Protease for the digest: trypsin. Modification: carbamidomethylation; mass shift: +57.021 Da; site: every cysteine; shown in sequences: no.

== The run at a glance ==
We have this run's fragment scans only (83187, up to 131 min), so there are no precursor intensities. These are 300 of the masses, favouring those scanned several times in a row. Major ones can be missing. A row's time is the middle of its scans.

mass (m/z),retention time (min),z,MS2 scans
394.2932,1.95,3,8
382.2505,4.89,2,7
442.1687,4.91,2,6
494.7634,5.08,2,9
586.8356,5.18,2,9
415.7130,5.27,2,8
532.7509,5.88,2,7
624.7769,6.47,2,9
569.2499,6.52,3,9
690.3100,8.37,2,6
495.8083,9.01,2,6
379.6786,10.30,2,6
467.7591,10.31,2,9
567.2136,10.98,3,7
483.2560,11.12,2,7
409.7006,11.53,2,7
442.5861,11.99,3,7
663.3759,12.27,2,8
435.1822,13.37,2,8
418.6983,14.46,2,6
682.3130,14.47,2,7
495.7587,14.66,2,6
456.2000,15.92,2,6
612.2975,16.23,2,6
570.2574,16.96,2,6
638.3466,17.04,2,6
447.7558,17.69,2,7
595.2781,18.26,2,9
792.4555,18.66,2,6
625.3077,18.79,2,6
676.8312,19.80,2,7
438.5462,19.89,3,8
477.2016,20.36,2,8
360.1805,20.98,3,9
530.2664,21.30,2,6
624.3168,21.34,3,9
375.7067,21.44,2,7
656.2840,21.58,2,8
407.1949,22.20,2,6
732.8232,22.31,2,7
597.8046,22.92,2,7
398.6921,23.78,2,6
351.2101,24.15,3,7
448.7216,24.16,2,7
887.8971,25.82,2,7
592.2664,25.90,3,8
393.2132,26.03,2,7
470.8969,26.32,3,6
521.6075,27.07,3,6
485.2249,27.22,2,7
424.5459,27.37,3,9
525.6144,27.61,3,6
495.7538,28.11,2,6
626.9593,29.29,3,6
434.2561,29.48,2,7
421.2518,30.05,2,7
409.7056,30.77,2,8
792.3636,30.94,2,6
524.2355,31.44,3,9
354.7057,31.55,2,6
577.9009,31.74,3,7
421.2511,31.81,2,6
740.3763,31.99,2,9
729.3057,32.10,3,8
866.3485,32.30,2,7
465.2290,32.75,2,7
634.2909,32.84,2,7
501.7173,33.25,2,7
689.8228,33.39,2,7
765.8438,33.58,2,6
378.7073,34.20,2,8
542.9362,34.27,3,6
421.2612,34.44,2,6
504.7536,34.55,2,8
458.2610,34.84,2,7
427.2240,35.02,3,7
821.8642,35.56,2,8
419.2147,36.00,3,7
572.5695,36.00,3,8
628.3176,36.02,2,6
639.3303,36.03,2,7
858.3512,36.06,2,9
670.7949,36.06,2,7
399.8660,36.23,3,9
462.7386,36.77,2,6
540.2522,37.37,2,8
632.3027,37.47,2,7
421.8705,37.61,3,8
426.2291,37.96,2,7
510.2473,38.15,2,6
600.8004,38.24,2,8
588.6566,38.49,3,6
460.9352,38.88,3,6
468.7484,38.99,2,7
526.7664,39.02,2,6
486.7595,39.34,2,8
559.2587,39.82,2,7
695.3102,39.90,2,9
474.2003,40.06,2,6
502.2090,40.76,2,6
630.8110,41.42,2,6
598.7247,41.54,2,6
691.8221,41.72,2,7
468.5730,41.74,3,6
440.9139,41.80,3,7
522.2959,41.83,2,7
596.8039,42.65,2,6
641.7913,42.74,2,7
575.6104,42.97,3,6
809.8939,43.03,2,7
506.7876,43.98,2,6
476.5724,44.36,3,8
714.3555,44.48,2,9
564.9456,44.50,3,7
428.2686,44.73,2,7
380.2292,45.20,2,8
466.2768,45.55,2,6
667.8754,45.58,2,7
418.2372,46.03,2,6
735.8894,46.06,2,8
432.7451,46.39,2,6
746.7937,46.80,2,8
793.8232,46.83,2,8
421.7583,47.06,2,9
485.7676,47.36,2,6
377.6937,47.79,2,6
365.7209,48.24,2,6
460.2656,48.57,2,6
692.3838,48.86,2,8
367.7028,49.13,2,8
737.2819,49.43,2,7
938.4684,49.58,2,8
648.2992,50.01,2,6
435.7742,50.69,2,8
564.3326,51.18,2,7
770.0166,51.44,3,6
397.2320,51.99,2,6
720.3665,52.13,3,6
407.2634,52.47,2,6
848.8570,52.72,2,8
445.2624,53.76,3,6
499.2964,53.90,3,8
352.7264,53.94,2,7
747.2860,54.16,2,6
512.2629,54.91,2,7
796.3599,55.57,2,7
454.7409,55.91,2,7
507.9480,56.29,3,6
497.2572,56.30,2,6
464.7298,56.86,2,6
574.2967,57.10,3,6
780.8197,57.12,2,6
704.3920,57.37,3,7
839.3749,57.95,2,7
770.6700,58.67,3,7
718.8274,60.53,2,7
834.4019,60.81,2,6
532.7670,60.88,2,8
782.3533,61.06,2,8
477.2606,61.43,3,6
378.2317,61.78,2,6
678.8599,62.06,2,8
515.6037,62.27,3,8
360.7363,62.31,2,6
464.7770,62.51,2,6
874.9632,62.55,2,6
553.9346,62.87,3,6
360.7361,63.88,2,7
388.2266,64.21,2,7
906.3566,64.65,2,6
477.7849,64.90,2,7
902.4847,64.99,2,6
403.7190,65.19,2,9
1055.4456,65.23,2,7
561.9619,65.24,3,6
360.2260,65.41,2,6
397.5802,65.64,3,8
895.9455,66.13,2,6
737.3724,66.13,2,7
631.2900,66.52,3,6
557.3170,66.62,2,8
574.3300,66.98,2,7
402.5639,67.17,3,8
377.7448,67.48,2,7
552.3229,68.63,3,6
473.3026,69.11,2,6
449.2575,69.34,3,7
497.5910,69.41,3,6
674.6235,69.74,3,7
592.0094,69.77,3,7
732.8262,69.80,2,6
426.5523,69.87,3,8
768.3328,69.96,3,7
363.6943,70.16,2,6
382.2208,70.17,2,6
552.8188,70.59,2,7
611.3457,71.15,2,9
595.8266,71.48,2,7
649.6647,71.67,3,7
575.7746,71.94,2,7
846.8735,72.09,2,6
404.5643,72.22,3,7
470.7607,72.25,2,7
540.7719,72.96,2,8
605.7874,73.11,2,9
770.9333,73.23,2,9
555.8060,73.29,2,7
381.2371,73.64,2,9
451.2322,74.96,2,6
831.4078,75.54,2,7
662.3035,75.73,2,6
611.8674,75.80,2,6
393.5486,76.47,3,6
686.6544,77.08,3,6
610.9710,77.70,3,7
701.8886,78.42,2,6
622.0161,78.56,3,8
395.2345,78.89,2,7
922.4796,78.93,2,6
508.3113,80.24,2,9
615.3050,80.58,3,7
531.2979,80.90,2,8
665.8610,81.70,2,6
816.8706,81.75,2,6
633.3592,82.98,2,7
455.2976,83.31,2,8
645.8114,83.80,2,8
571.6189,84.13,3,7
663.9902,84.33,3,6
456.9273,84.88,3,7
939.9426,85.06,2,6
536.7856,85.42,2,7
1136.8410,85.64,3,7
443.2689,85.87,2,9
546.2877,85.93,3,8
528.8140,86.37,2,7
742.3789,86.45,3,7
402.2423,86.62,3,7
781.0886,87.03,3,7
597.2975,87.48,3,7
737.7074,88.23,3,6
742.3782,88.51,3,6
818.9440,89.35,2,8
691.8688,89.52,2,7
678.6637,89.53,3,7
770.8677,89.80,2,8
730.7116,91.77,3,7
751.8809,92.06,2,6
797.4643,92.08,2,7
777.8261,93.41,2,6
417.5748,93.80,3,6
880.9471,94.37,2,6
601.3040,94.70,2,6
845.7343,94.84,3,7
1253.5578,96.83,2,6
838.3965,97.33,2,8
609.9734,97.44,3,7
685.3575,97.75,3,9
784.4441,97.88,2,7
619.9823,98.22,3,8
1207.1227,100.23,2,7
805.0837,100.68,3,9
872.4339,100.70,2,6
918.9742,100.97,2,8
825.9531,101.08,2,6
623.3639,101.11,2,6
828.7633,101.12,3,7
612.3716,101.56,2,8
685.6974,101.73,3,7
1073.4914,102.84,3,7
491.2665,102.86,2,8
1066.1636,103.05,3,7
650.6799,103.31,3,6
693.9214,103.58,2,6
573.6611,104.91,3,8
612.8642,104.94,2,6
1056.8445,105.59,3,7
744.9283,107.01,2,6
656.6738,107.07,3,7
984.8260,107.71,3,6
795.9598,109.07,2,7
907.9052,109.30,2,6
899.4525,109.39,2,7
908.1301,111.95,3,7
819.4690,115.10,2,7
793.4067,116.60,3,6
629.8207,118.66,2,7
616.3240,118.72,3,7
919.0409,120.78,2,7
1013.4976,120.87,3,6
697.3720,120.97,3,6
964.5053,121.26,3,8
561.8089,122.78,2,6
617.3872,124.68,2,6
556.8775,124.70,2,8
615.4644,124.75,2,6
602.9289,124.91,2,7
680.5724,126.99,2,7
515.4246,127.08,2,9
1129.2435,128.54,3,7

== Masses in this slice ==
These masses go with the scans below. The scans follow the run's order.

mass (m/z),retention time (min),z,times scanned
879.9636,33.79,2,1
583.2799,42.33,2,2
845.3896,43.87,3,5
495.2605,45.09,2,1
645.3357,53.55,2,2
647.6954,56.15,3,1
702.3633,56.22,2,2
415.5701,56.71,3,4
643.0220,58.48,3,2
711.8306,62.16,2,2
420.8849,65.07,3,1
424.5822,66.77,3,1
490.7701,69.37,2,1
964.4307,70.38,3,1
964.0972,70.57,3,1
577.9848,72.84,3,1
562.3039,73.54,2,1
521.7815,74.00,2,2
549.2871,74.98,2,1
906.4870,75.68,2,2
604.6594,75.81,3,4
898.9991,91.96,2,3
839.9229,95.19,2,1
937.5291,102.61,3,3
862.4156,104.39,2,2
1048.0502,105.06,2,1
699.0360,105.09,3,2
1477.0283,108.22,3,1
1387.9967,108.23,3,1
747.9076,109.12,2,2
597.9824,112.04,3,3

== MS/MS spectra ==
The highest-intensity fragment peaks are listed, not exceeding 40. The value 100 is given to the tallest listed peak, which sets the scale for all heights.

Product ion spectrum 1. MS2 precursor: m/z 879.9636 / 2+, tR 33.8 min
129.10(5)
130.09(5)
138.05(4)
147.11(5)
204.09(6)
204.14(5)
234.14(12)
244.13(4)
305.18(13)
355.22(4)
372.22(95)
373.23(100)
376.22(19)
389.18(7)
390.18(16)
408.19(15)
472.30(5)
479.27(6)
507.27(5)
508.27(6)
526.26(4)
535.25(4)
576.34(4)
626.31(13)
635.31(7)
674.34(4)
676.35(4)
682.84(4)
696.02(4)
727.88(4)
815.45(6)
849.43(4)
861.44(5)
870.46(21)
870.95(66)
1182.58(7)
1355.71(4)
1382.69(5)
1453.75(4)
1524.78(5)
ID: QGRNPQTGETISIAASK with an M+1 precursor (prob. 90%)
Assigned peaks: 129.10 y1-H2O, 130.09 y1-NH3, 147.11 y1, 234.14 y2, 305.18 y3, 376.22 y4, 526.26 b10-H2O(2+), 535.25 b10(2+), 576.34 y6, 626.31 b12-H2O(2+), 635.31 b12(2+), 682.84 b13-H2O(2+), 870.46 precursor-H2O(2+), 870.95 precursor-NH3(2+), 1182.58 b11, 1382.69 b13, 1453.75 b14, 1524.78 b15

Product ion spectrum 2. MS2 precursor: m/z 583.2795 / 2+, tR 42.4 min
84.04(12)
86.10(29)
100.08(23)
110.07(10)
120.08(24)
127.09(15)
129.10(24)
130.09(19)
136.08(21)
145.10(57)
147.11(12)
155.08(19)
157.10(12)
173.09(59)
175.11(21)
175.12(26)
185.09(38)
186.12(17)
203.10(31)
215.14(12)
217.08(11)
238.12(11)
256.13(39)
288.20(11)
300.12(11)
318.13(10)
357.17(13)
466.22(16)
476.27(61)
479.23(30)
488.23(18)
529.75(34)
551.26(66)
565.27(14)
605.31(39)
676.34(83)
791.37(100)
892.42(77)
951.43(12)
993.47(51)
ID: ATTTDAEGMIR (prob. 99%)
Assigned peaks: 84.04 E-H2O immonium, 86.10 L/I immonium, 145.10 a2, 155.08 b2-H2O, 173.09 b2, 175.11 internal TT-CO, 175.12 y1, 185.09 internal TT-H2O, 203.10 internal TT, 217.08 internal TD, 256.13 b3-H2O, 288.20 y2, 300.12 internal TTD-H2O, 318.13 internal TTD, 357.17 b4-H2O, 476.27 y4, 488.23 y9-H2O(2+), 605.31 y5, 676.34 y6, 791.37 y7, 892.42 y8, 993.47 y9

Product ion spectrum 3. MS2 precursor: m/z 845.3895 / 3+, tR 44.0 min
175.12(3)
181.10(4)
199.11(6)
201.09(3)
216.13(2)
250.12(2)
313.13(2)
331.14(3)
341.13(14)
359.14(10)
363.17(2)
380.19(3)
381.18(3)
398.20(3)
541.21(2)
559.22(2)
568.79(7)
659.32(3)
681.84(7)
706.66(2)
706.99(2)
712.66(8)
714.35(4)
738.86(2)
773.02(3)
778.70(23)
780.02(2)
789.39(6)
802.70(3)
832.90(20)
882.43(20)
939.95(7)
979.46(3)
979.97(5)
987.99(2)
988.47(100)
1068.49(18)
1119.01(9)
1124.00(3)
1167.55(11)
ID: EAPTCPDVSTNPEPCSLNPHRR (prob. 99%)
Assigned peaks: 175.12 y1, 181.10 internal PT-H2O, 199.11 internal PT, 201.09 b2, 341.13 internal PTC-H2O, 359.14 internal PTC, 381.18 b4-H2O, 541.21 b5-H2O, 559.22 b5, 568.79 y9(2+), 681.84 y11(2+), 738.86 y12(2+), 778.70 y20(3+), 789.39 y13(2+), 832.90 y14(2+), 882.43 y15(2+), 939.95 y16(2+), 979.46 y17-H2O(2+), 979.97 y17-NH3(2+), 988.47 y17(2+), 1068.49 y18(2+), 1119.01 y19(2+), 1167.55 y20(2+)

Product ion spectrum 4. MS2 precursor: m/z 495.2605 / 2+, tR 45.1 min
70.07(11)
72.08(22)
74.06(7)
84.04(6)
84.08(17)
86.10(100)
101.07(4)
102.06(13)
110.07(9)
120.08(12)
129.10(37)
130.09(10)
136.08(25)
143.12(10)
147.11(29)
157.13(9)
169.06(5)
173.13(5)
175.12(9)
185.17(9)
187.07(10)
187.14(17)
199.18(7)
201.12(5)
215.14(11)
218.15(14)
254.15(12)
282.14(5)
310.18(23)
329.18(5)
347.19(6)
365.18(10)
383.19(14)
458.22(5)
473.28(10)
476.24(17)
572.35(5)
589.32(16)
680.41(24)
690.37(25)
ID: EGITLEEAK (prob. 99%)
Assigned peaks: 74.06 T immonium, 84.04 E-H2O immonium, 84.08 K-NH3 immonium, 86.10 L/I immonium, 102.06 a1, 129.10 y1-H2O, 130.09 y1-NH3, 147.11 y1, 169.06 b2-H2O, 187.07 b2, 187.14 internal IT-CO, 201.12 y2-NH3, 215.14 internal IT, 218.15 y2, 282.14 b3-H2O, 329.18 y3-H2O, 347.19 y3, 383.19 b4-H2O, 458.22 y4-H2O, 476.24 y4, 589.32 y5, 690.37 y6

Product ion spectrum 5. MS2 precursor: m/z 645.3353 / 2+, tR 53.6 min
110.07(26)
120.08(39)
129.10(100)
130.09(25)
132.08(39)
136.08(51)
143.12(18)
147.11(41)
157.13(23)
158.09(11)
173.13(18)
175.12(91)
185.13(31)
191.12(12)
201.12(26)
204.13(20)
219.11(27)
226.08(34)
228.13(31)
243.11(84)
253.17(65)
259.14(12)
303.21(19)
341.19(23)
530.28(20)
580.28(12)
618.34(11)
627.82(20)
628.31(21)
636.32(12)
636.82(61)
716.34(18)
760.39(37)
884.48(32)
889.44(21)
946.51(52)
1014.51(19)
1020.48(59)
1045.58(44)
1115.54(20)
ID: LRMEDALNATR (prob. 99%)
Assigned peaks: 158.09 y1-NH3, 175.12 y1, 253.17 b2-NH3, 259.14 y2-NH3, 530.28 b4, 580.28 y10-NH3(2+), 636.82 precursor-NH3(2+), 716.34 b6, 760.39 y7, 889.44 y8, 1014.51 b9, 1020.48 y9, 1115.54 b10

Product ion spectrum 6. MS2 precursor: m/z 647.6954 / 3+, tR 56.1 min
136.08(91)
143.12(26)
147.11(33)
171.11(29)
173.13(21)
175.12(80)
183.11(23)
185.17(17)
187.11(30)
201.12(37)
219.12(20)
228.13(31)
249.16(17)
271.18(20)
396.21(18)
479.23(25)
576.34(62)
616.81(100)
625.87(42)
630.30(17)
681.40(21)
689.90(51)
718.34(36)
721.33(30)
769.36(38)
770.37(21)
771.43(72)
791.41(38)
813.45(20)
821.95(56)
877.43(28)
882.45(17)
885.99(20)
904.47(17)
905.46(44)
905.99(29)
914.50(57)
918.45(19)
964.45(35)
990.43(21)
ID: IGGATYQVPIEVRPD[+14.0157]RR (prob. 35%); alternatively IGGATYQVPIE[+14.0157]VRPDRR (prob. 20%); alternatively IGGATYQVPIEVR[+14.0157]PDRR (prob. 15%); alternatively IGGATYQVPIEVRPDR[+14.0157]R (prob. 15%)
Assigned peaks for the first candidate: 136.08 Y immonium, 143.12 a2, 171.11 b2, 175.12 y1, 228.13 b3, 576.34 y9(2+), 625.87 y10(2+), 689.90 y11(2+), 771.43 y12(2+), 813.45 y13-NH3(2+), 821.95 y13(2+), 885.99 y15(2+), 905.99 y16-NH3(2+), 914.50 y16(2+)

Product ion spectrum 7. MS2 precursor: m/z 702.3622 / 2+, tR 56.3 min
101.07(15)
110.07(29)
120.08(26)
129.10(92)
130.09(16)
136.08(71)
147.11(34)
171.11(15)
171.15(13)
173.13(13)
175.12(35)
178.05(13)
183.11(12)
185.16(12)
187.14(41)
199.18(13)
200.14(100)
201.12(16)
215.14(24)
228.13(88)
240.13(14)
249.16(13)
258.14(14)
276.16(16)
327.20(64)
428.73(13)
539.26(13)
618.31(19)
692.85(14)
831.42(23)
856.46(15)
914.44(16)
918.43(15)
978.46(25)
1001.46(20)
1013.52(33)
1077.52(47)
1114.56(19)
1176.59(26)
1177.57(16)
ID: NIVVM[+15.9949]NVNEVEK (prob. 50%); alternatively NLVVM[+15.9949]NVNEVEK (prob. 50%)
Assigned peaks for the first candidate: 129.10 y1-H2O, 130.09 y1-NH3, 147.11 y1, 200.14 a2, 228.13 b2, 258.14 y2-H2O, 276.16 y2, 327.20 b3, 539.26 y9(2+), 618.31 y5, 831.42 y7, 978.46 y8, 1013.52 y9-CH4SO, 1077.52 y9, 1176.59 y10

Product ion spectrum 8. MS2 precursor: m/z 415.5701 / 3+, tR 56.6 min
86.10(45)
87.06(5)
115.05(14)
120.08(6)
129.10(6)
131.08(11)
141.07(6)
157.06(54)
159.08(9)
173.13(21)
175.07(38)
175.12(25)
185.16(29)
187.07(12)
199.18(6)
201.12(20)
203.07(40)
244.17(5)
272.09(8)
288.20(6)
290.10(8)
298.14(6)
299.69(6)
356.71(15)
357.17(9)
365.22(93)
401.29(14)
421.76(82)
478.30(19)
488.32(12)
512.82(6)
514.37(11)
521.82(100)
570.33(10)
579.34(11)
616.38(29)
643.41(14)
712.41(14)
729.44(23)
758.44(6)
ID: SDSILPSITRR (prob. 99%)
Assigned peaks: 86.10 L/I immonium, 173.13 internal SI-CO, 175.07 a2, 175.12 y1, 201.12 internal SI, 203.07 b2, 272.09 b3-H2O, 290.10 b3, 356.71 y6-NH3(2+), 365.22 y6(2+), 421.76 y7(2+), 478.30 y8(2+), 512.82 y9-H2O(2+), 521.82 y9(2+), 570.33 y10-H2O(2+), 579.34 y10(2+), 712.41 y6-NH3, 729.44 y6

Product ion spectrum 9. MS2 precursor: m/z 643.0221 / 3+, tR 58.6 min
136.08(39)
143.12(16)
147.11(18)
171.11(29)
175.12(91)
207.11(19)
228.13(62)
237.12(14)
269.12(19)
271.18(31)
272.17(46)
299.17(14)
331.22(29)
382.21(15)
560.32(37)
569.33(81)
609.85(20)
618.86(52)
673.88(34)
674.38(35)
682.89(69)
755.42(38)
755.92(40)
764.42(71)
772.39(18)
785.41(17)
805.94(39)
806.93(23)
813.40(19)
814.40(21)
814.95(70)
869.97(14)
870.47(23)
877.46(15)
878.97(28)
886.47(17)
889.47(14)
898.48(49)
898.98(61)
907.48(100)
ID: IGGATYQVPIEVRPDRR (prob. 99%)
Assigned peaks: 136.08 Y immonium, 143.12 a2, 171.11 b2, 175.12 y1, 228.13 b3, 271.18 a4, 299.17 b4, 331.22 y2, 382.21 b5-H2O, 560.32 y9-H2O(2+), 569.33 y9(2+), 609.85 y10-H2O(2+), 618.86 y10(2+), 673.88 y11-H2O(2+), 674.38 y11-NH3(2+), 682.89 y11(2+), 755.42 y12-H2O(2+), 755.92 y12-H2O(2+)+i, 764.42 y12(2+), 772.39 b8-H2O, 805.94 y13-H2O(2+), 814.95 y13(2+), 869.97 y15-H2O(2+), 870.47 y15-NH3(2+), 878.97 y15(2+), 898.48 y16-H2O(2+), 898.98 y16-NH3(2+), 907.48 y16(2+)

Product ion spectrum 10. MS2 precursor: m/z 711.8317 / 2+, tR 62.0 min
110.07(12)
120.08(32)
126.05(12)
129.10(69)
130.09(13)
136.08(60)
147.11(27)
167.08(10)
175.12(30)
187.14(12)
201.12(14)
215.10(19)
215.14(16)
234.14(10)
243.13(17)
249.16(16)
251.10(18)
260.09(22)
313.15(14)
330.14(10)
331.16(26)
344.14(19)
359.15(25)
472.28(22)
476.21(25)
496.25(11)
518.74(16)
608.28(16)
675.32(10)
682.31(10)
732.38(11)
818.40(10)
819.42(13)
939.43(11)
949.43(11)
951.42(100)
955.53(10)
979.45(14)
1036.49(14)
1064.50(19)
ID: VDEVCSPYPIDK with an M+1 precursor (prob. 99%)
Assigned peaks: 129.10 y1-H2O, 130.09 y1-NH3, 136.08 Y immonium, 147.11 y1, 215.10 b2, 344.14 b3, 472.28 y4, 732.38 y6, 819.42 y7, 979.45 y8

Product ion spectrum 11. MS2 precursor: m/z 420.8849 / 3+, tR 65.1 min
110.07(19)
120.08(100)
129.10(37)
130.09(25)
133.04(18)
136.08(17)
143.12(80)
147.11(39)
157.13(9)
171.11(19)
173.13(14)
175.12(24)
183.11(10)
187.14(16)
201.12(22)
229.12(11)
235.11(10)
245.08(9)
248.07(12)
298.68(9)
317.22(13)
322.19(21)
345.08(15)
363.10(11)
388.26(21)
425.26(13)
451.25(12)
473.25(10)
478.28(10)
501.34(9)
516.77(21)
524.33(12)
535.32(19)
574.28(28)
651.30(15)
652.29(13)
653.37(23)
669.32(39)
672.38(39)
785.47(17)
ID: IDSCIHFAGLK (prob. 99%)
Assigned peaks: 110.07 H immonium, 120.08 F immonium, 129.10 y1-H2O, 130.09 y1-NH3, 133.04 C(cam) immonium, 143.12 internal GL-CO, 147.11 y1, 171.11 internal GL, 201.12 a2, 229.12 b2, 248.07 internal SC, 317.22 y3, 345.08 internal DSC-H2O, 363.10 internal DSC, 388.26 y4, 473.25 y8(2+), 516.77 y9(2+), 535.32 y5, 574.28 y10(2+), 672.38 y6, 785.47 y7

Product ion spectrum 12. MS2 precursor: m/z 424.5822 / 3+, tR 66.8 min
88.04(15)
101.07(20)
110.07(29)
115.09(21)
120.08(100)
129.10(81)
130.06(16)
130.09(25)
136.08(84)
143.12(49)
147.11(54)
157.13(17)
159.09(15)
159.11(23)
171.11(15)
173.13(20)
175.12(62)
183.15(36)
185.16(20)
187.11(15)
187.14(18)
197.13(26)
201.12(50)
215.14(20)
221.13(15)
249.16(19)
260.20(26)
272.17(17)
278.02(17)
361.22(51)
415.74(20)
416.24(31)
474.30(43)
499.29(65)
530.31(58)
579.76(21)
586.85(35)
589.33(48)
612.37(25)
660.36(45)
ID: KAEGIIADLSVR (prob. 99%)
Assigned peaks: 88.04 D immonium, 175.12 y1, 361.22 y3, 474.30 y4, 499.29 b5, 589.33 y5, 612.37 b6, 660.36 y6

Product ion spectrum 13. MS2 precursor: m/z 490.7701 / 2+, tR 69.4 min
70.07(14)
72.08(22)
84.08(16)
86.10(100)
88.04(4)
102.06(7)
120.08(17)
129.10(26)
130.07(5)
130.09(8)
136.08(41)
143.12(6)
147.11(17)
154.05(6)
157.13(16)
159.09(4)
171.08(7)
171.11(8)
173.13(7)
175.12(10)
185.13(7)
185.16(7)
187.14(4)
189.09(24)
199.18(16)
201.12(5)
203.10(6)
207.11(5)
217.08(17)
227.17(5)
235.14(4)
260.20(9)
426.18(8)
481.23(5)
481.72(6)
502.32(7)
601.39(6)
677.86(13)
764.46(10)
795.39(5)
ID: SEYVLELK (prob. 98%)
Assigned peaks: 72.08 V immonium, 84.08 K-NH3 immonium, 86.10 L/I immonium, 102.06 E immonium, 129.10 y1-H2O, 130.09 y1-NH3, 136.08 Y immonium, 147.11 y1, 189.09 a2, 217.08 b2, 260.20 y2, 502.32 y4, 601.39 y5, 764.46 y6

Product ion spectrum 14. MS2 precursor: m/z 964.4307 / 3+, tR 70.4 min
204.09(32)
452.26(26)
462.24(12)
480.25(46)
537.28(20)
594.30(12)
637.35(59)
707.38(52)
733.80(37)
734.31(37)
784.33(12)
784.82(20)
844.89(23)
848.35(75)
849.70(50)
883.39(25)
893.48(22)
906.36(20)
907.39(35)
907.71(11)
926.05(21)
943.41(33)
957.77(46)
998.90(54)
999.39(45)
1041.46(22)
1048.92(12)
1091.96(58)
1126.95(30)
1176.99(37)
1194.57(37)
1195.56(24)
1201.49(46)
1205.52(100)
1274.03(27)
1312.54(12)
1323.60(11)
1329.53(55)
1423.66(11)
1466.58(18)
ID: IGATHGGISVGEDGATHQCCEDFALMR with an M+2 precursor (prob. 99%)
Assigned peaks: 452.26 a5, 462.24 b5-H2O, 480.25 b5, 537.28 b6, 594.30 b7, 637.35 y5, 707.38 b8, 733.80 y11(2+), 784.33 y12(2+), 784.82 y12(2+)+i, 844.89 b18(2+), 848.35 y14(2+), 893.48 b10, 957.77 precursor-H2O(3+), 998.90 y17(2+), 1041.46 y8, 1091.96 y19(2+), 1126.95 b22(2+), 1176.99 y21(2+), 1194.57 b13, 1201.49 y9, 1205.52 y22(2+), 1274.03 y23(2+), 1312.54 y10-NH3, 1329.53 y10, 1423.66 b16, 1466.58 y11

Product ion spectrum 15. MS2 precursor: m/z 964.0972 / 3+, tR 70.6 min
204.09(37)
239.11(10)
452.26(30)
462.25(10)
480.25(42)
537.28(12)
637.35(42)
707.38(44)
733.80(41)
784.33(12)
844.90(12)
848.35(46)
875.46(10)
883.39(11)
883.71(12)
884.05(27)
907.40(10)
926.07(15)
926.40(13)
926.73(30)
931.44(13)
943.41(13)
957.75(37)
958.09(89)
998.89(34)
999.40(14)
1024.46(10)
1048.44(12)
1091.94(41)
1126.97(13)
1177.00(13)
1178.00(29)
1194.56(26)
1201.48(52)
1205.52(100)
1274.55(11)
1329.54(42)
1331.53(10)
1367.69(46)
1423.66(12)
ID: IGATHGGISVGEDGATHQCCEDFALMR with an M+1 precursor (prob. 90%)
Assigned peaks: 239.11 internal TH, 452.26 a5, 462.25 b5-H2O, 480.25 b5, 537.28 b6, 637.35 y5, 707.38 b8, 733.80 y11(2+), 784.33 y12(2+), 844.90 b18(2+), 848.35 y14(2+), 875.46 b10-H2O, 883.39 y24(3+), 957.75 precursor-H2O(3+), 958.09 precursor-NH3(3+), 998.89 y17(2+), 1048.44 y18(2+), 1091.94 y19(2+), 1126.97 b22(2+), 1177.00 y21(2+), 1194.56 b13, 1201.48 y9, 1205.52 y22(2+), 1329.54 y10, 1423.66 b16

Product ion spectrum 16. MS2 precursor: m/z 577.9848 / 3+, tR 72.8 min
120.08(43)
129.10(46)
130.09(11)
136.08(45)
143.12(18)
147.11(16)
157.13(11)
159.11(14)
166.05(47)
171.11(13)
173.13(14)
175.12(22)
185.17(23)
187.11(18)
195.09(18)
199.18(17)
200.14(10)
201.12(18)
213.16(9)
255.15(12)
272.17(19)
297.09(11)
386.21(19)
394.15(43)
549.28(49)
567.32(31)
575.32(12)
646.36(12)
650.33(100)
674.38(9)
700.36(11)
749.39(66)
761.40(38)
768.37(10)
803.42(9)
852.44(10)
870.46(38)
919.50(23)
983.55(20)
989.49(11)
ID: GKSVNEALAIVTYNPR (prob. 90%)
Assigned peaks: 136.08 Y immonium, 159.11 internal SV-CO, 173.13 internal VT-CO, 175.12 y1, 185.17 internal IV-CO, 187.11 internal SV, 201.12 internal VT, 213.16 internal IV, 255.15 b3-H2O, 272.17 y2, 386.21 y3, 549.28 y4, 650.33 y5, 749.39 y6, 870.46 b9, 983.55 b10

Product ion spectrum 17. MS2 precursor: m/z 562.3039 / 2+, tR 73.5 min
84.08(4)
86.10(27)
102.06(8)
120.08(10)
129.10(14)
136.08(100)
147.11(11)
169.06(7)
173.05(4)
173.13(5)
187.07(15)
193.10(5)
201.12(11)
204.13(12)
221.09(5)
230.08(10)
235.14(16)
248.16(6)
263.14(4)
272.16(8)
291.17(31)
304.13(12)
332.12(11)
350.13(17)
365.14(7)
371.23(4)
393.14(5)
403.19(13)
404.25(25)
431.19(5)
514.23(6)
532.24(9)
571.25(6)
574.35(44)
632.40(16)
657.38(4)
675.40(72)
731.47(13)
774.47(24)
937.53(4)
ID: EGYVTGILSGK (prob. 99%)
Assigned peaks: 84.08 K-NH3 immonium, 86.10 L/I immonium, 102.06 a1, 129.10 y1-H2O, 136.08 Y immonium, 147.11 y1, 169.06 b2-H2O, 173.13 internal VT-CO, 187.07 b2, 193.10 internal GY-CO, 201.12 internal VT, 204.13 y2, 221.09 internal GY, 235.14 internal YV-CO, 263.14 internal YV, 272.16 internal TGI, 291.17 y3, 332.12 b3-H2O, 350.13 b3, 371.23 internal VTGI, 404.25 y4, 431.19 b4-H2O, 532.24 b5-H2O, 574.35 y6, 675.40 y7, 774.47 y8, 937.53 y9

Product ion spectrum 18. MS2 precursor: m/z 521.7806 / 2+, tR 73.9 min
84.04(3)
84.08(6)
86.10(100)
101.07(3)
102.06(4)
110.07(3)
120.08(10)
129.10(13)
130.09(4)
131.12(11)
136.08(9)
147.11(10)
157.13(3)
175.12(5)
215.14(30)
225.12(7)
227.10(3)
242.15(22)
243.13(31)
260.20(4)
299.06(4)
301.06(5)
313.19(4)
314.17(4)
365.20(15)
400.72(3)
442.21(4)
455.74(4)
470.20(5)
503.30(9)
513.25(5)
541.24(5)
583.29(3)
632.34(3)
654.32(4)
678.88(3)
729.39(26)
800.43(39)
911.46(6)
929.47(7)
ID: IEAPEGWIK (prob. 99%)
Assigned peaks: 84.04 E-H2O immonium, 84.08 K-NH3 immonium, 86.10 L/I immonium, 102.06 E immonium, 129.10 y1-H2O, 130.09 y1-NH3, 147.11 y1, 215.14 a2, 225.12 b2-H2O, 227.10 internal PE, 243.13 b2, 260.20 y2, 314.17 b3, 365.20 y6(2+), 400.72 y7(2+), 470.20 internal PEGW, 503.30 y4, 583.29 internal PEGWI, 632.34 y5, 729.39 y6, 800.43 y7, 911.46 y8-H2O, 929.47 y8

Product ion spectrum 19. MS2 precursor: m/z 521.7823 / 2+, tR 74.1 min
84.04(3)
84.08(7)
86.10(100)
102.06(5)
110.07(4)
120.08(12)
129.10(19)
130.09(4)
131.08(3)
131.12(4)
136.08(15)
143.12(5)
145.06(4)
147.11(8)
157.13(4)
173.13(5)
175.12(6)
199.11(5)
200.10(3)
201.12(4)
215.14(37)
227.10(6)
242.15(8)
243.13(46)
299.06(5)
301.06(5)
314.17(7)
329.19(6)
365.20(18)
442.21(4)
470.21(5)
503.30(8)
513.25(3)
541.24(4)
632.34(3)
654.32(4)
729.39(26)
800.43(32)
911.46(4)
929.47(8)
The same precursor as scan 18 and at about the same time. Shared peaks include scan 18's b3, y1, y4, y5, y6, y6(2+), y7 and y8.
ID: IEAPEGWIK (prob. 99%)
Assigned peaks: 84.04 E-H2O immonium, 84.08 K-NH3 immonium, 86.10 L/I immonium, 102.06 E immonium, 129.10 y1-H2O, 130.09 y1-NH3, 147.11 y1, 199.11 internal PE-CO, 215.14 a2, 227.10 internal PE, 243.13 b2, 314.17 b3, 365.20 y6(2+), 470.21 internal PEGW, 503.30 y4, 632.34 y5, 729.39 y6, 800.43 y7, 911.46 y8-H2O, 929.47 y8

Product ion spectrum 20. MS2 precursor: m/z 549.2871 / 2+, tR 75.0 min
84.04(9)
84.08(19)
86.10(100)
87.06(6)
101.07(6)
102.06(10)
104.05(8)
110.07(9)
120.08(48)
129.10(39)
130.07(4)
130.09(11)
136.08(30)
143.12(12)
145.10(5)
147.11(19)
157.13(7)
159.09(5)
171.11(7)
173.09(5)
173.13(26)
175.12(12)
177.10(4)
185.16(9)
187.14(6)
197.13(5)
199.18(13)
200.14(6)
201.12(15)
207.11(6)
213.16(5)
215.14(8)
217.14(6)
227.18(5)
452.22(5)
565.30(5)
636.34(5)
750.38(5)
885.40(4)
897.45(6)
ID: SLFNALGM[+15.9949]TK (prob. 99%)
Assigned peaks: 84.08 K-NH3 immonium, 86.10 L/I immonium, 87.06 N immonium, 104.05 M immonium, 120.08 F immonium, 129.10 y1-H2O, 130.09 y1-NH3, 143.12 internal LG-CO, 147.11 y1, 171.11 internal LG, 173.13 a2, 201.12 b2, 452.22 y4, 565.30 y5, 636.34 y6, 750.38 y7, 897.45 y8

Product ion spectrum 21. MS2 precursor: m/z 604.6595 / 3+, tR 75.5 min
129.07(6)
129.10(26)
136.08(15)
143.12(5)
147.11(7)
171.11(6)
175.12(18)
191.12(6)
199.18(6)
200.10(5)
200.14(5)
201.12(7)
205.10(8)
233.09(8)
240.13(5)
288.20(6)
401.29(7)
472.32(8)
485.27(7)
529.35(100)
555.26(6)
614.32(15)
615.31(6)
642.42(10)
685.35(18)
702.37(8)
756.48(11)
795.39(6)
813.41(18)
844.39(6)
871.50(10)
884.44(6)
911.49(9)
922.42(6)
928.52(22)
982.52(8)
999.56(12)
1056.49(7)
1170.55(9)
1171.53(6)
ID: KQLDEAQAGDNIGALLR (prob. 99%)
Assigned peaks: 129.07 internal AG, 143.12 internal IG-CO, 171.11 internal IG, 175.12 y1, 200.10 internal AQ, 240.13 b2-NH3, 288.20 y2, 401.29 y3, 472.32 y4, 485.27 b4, 529.35 y5, 614.32 b5, 642.42 y6, 685.35 b6, 756.48 y7, 795.39 b7-H2O, 813.41 b7, 871.50 y8, 884.44 b8, 911.49 y9-NH3, 928.52 y9, 982.52 y10-NH3, 999.56 y10, 1056.49 b10, 1170.55 b11

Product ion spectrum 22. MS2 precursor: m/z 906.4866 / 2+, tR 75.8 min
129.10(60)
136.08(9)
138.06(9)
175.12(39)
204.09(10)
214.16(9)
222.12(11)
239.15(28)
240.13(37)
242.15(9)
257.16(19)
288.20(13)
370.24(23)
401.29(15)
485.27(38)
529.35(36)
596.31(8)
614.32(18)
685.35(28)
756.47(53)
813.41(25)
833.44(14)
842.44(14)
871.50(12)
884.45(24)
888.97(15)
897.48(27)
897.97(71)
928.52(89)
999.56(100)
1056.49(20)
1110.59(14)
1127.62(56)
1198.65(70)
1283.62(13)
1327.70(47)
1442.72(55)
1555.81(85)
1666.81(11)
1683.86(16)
The same neutral mass as scan 21, in a different charge state and at about the same time. Shared peaks include scan 21's y1, y2, y3, y5, y7, y8, y9 and y10.
ID: KQLDEAQAGDNIGALLR (prob. 99%)
Assigned peaks: 175.12 y1, 214.16 internal QL-CO, 239.15 b2-H2O, 240.13 b2-NH3, 242.15 internal QL, 257.16 b2, 288.20 y2, 370.24 b3, 401.29 y3, 485.27 b4, 529.35 y5, 596.31 b5-H2O, 614.32 b5, 685.35 b6, 756.47 y7, 813.41 b7, 833.44 y16-H2O(2+), 842.44 y16(2+), 871.50 y8, 884.45 b8, 897.48 precursor-H2O(2+), 897.97 precursor-NH3(2+), 928.52 y9, 999.56 y10, 1056.49 b10, 1110.59 y11-NH3, 1127.62 y11, 1198.65 y12, 1283.62 b12, 1327.70 y13, 1442.72 y14, 1555.81 y15, 1683.86 y16

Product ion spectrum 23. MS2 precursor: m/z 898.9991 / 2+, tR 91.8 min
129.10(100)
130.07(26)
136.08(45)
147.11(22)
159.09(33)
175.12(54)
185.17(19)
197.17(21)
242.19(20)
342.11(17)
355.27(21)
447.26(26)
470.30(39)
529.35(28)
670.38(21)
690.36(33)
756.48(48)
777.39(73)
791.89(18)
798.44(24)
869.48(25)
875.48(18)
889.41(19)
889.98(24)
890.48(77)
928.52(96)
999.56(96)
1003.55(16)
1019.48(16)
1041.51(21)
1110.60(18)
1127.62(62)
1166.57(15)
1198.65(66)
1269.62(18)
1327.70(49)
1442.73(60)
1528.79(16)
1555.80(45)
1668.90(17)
ID: KLLDEAQAGDNIGALLR (prob. 99%)
Assigned peaks: 175.12 y1, 242.19 b2, 355.27 b3, 470.30 b4, 529.35 y5, 670.38 b6, 756.48 y7, 798.44 b7, 869.48 b8, 889.98 precursor-H2O(2+), 890.48 precursor-NH3(2+), 928.52 y9, 999.56 y10, 1041.51 b10, 1110.60 y11-NH3, 1127.62 y11, 1198.65 y12, 1327.70 y13, 1442.73 y14, 1555.80 y15, 1668.90 y16

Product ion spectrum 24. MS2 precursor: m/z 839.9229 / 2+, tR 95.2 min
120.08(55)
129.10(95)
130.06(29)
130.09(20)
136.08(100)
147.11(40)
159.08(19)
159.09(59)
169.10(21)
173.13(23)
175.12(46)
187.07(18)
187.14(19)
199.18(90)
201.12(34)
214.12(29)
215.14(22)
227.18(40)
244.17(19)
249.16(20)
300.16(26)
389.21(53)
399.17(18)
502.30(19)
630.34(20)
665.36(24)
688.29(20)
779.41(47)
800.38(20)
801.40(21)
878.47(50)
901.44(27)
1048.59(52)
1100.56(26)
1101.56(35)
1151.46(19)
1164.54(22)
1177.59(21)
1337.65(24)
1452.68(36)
ID: IIDCEGLVNYINQK (prob. 90%)
Assigned peaks: 129.10 y1-H2O, 130.09 y1-NH3, 136.08 Y immonium, 147.11 y1, 159.08 internal EG-CO, 187.07 internal EG, 199.18 a2, 214.12 internal VN, 227.18 b2, 300.16 internal EGL, 389.21 y3, 502.30 y4, 665.36 y5, 688.29 b6, 779.41 y6, 878.47 y7, 1048.59 y9, 1337.65 y11, 1452.68 y12

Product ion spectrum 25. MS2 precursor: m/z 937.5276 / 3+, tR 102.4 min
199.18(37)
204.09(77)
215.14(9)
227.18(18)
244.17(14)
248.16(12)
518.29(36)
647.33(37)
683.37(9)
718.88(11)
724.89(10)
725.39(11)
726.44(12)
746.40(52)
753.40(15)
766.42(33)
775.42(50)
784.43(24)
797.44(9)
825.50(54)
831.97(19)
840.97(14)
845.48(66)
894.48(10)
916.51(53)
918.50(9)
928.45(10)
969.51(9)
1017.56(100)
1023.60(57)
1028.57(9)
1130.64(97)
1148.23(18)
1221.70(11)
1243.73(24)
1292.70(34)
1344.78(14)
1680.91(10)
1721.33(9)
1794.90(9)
ID: LIGSAQRVPTPTGSTTILTAVVEGNVTK (prob. 99%)
Assigned peaks: 199.18 a2, 215.14 internal TI, 227.18 b2, 248.16 y2, 518.29 y5, 647.33 y6, 683.37 b14(2+), 724.89 b15-H2O(2+), 725.39 b15-NH3(2+), 726.44 b7, 746.40 y7, 775.42 b16-H2O(2+), 784.43 b16(2+), 825.50 b8, 831.97 b17-H2O(2+), 840.97 b17(2+), 845.48 y8, 894.48 y18(2+), 916.51 y9, 1017.56 y10, 1023.60 b10, 1130.64 y11, 1221.70 b12, 1243.73 y12, 1292.70 y26(2+), 1344.78 y13, 1680.91 b17

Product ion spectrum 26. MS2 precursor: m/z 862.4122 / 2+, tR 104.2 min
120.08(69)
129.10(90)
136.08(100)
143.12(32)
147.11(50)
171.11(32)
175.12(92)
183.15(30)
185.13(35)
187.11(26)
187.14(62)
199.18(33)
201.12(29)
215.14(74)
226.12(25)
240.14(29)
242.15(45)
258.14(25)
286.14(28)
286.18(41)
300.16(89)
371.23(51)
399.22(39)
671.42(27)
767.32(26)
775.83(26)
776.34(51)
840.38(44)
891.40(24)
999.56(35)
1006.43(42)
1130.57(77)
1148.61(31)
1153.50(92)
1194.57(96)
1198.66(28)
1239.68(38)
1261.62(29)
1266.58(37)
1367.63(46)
ID: TLAATLFDDEQNMVR (prob. 90%)
Assigned peaks: 120.08 F immonium, 175.12 y1, 187.14 a2, 215.14 b2, 286.18 b3, 891.40 y7, 1006.43 y8, 1153.50 y9, 1266.58 y10, 1367.63 y11

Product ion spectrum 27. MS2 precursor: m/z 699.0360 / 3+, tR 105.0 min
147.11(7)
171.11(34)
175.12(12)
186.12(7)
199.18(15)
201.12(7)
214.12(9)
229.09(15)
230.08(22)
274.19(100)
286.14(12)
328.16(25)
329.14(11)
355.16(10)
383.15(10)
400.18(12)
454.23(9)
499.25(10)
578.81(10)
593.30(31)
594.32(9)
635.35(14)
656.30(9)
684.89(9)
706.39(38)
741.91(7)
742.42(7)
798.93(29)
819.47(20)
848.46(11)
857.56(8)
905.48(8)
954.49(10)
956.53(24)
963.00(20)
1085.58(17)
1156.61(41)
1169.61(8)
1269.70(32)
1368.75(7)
ID: AVDNVNNVIAEHIIGFDVR (prob. 99%)
Assigned peaks: 171.11 b2, 175.12 y1, 186.12 internal NV-CO, 214.12 internal NV, 229.09 internal NN, 230.08 internal DN, 274.19 y2, 286.14 b3, 328.16 internal NVN, 383.15 b4-NH3, 400.18 b4, 499.25 b5, 578.81 y10(2+), 593.30 y5, 635.35 y11(2+), 684.89 y12(2+), 706.39 y6, 741.91 y13(2+), 742.42 y13(2+)+i, 798.93 y14(2+), 819.47 y7, 848.46 y15(2+), 905.48 y16(2+), 954.49 y17-NH3(2+), 956.53 y8, 963.00 y17(2+), 1085.58 y9, 1156.61 y10, 1269.70 y11, 1368.75 y12

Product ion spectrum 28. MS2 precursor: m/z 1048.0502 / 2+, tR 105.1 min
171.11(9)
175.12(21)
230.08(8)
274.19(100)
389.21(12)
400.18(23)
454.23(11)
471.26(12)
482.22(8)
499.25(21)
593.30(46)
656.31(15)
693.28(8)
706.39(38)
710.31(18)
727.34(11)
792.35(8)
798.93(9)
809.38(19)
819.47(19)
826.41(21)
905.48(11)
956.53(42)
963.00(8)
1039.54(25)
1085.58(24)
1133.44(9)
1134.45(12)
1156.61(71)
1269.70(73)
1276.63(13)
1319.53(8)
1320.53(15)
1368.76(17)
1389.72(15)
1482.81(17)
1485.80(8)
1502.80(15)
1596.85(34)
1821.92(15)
Same neutral mass as scan 27, in a different charge state and at about the same time. The peaks in common include scan 27's y8, y9, y10, y11, y12, y14(2+), y16(2+) and y17(2+).
ID: AVDNVNNVIAEHIIGFDVR (prob. 99%)
Assigned peaks: 171.11 b2, 175.12 y1, 230.08 internal DN, 274.19 y2, 389.21 y3, 400.18 b4, 471.26 a5, 482.22 b5-NH3, 499.25 b5, 593.30 y5, 706.39 y6, 710.31 b7-NH3, 727.34 b7, 798.93 y14(2+), 809.38 b8-NH3, 819.47 y7, 826.41 b8, 905.48 y16(2+), 956.53 y8, 963.00 y17(2+), 1039.54 precursor-NH3(2+), 1085.58 y9, 1156.61 y10, 1269.70 y11, 1276.63 b12, 1368.76 y12, 1389.72 b13, 1482.81 y13, 1502.80 b14, 1596.85 y14, 1821.92 b17

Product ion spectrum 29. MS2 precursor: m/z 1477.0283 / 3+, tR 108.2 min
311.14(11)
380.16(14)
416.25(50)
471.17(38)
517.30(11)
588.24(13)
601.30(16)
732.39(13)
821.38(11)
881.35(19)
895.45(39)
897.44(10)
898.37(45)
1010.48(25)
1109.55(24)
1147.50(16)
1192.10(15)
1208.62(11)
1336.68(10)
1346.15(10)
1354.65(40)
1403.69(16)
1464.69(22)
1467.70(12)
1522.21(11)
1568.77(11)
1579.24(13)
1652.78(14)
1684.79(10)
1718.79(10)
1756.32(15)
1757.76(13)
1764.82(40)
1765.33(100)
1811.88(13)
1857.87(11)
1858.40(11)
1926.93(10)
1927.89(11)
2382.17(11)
ID: FYSTSMVTIM[+15.9949]VKEAMDSGLHFTQSFYSTSISENNTNITK with an M+3 precursor (prob. 20%); alternatively FYSTSM[+15.9949]VTIMVKEAMDSGLHFTQSFYSTSISENNTNITK with an M+3 precursor (prob. 15%); alternatively FYSTSMVTIMVKEAM[+15.9949]DSGLHFTQSFYSTSISENNTNITK with an M+3 precursor (prob. 10%)
Assigned peaks for the first candidate: 311.14 b2, 380.16 b3-H2O, 1346.15 y24(2+), 1354.65 b24(2+), 1718.79 y15

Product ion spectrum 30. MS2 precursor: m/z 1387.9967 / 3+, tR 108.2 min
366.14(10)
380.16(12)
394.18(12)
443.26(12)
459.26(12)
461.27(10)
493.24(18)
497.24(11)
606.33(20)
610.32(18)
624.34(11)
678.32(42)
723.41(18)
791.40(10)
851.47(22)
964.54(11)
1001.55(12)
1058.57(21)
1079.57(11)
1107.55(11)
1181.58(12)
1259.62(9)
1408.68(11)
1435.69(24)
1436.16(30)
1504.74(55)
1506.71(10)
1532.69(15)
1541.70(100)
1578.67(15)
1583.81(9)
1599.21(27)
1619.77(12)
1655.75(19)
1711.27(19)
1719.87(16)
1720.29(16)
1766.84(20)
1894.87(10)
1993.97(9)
ID: IIFSYVQLDPDGSCESENIKVFDGTSSNGPLLGQVCSK with an M+1 precursor (prob. 90%)
Assigned peaks: 394.18 y3, 443.26 b4-H2O, 461.27 b4, 493.24 y4, 497.24 internal FSYV, 606.33 b5-H2O, 624.34 b5, 678.32 y6, 723.41 b6, 791.40 y7, 851.47 b7, 964.54 b8, 1001.55 y9, 1058.57 y10, 1079.57 b9, 1259.62 y12, 1435.69 b13, 1504.74 y15, 1532.69 y29-H2O(2+), 1541.70 y29(2+), 1599.21 y30(2+), 1619.77 y16, 1655.75 y31(2+), 1711.27 y32-NH3(2+), 1766.84 y17, 1993.97 y19

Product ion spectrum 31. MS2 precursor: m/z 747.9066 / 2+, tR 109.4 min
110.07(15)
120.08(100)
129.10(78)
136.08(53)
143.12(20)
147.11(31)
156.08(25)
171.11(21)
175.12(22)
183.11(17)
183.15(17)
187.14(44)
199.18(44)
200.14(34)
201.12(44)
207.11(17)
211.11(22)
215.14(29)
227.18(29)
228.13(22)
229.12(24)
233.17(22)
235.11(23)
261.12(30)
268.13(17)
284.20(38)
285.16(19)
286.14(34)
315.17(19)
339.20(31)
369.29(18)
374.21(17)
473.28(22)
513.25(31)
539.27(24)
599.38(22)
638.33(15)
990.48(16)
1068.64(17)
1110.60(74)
ID: Q[+0.9840]VGVPYIVVFMNK (prob. 95%)
Assigned peaks: 120.08 F immonium, 129.10 y1-H2O, 136.08 Y immonium, 147.11 y1, 201.12 a2, 211.11 b2-H2O, 229.12 b2, 268.13 b3-H2O, 286.14 b3, 473.28 internal VPYI, 539.27 y4, 638.33 y5, 1110.60 y9

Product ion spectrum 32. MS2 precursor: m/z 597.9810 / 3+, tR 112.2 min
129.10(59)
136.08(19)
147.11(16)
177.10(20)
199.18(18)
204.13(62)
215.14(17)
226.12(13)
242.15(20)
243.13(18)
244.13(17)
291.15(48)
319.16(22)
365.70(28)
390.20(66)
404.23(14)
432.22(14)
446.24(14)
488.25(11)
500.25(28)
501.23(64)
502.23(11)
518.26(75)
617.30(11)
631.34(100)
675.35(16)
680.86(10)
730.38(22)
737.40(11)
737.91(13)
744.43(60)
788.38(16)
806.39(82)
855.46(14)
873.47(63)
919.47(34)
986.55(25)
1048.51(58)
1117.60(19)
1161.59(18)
ID: GGGFIDKMIELLQADGK (prob. 99%)
Assigned peaks: 129.10 y1-H2O, 147.11 y1, 204.13 y2, 215.14 internal IE-CO, 242.15 internal LQ, 243.13 internal IE, 244.13 internal DK, 319.16 y3, 390.20 y4, 404.23 a5, 432.22 b5, 488.25 internal IDKM, 500.25 y5-H2O, 501.23 y5-NH3, 518.26 y5, 631.34 y6, 675.35 b7, 680.86 y12(2+), 744.43 y7, 788.38 b8-H2O, 806.39 b8, 855.46 y8-H2O, 873.47 y8, 919.47 b9, 986.55 y9, 1048.51 b10, 1117.60 y10, 1161.59 b11

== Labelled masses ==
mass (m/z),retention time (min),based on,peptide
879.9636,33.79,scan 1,QGRNPQTGETISIAASK with an M+1 precursor
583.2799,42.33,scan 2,ATTTDAEGMIR
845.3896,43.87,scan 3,EAPTCPDVSTNPEPCSLNPHRR
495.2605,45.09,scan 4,EGITLEEAK
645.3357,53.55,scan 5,LRMEDALNATR
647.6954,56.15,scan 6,IGGATYQVPIEVRPD[+14.0157]RR (site uncertain)
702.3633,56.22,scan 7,NIVVM[+15.9949]NVNEVEK (I or L uncertain)
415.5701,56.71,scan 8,SDSILPSITRR
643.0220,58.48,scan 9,IGGATYQVPIEVRPDRR
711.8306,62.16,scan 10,VDEVCSPYPIDK with an M+1 precursor
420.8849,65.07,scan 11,IDSCIHFAGLK
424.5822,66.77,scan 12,KAEGIIADLSVR
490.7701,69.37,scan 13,SEYVLELK
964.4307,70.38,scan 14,IGATHGGISVGEDGATHQCCEDFALMR with an M+2 precursor
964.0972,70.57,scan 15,IGATHGGISVGEDGATHQCCEDFALMR with an M+1 precursor
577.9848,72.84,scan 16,GKSVNEALAIVTYNPR
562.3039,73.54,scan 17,EGYVTGILSGK
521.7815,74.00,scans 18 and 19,IEAPEGWIK
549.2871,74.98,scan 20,SLFNALGM[+15.9949]TK
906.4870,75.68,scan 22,KQLDEAQAGDNIGALLR
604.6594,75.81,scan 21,KQLDEAQAGDNIGALLR
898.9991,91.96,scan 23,KLLDEAQAGDNIGALLR
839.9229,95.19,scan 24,IIDCEGLVNYINQK
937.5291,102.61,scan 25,LIGSAQRVPTPTGSTTILTAVVEGNVTK
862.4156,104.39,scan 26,TLAATLFDDEQNMVR
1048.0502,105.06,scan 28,AVDNVNNVIAEHIIGFDVR
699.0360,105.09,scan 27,AVDNVNNVIAEHIIGFDVR
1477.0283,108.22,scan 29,FYSTSMVTIM[+15.9949]VKEAMDSGLHFTQSFYSTSISENNTNITK with an M+3 precursor (only a guess)
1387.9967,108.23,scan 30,IIFSYVQLDPDGSCESENIKVFDGTSSNGPLLGQVCSK with an M+1 precursor
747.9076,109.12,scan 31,Q[+0.9840]VGVPYIVVFMNK
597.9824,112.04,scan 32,GGGFIDKMIELLQADGK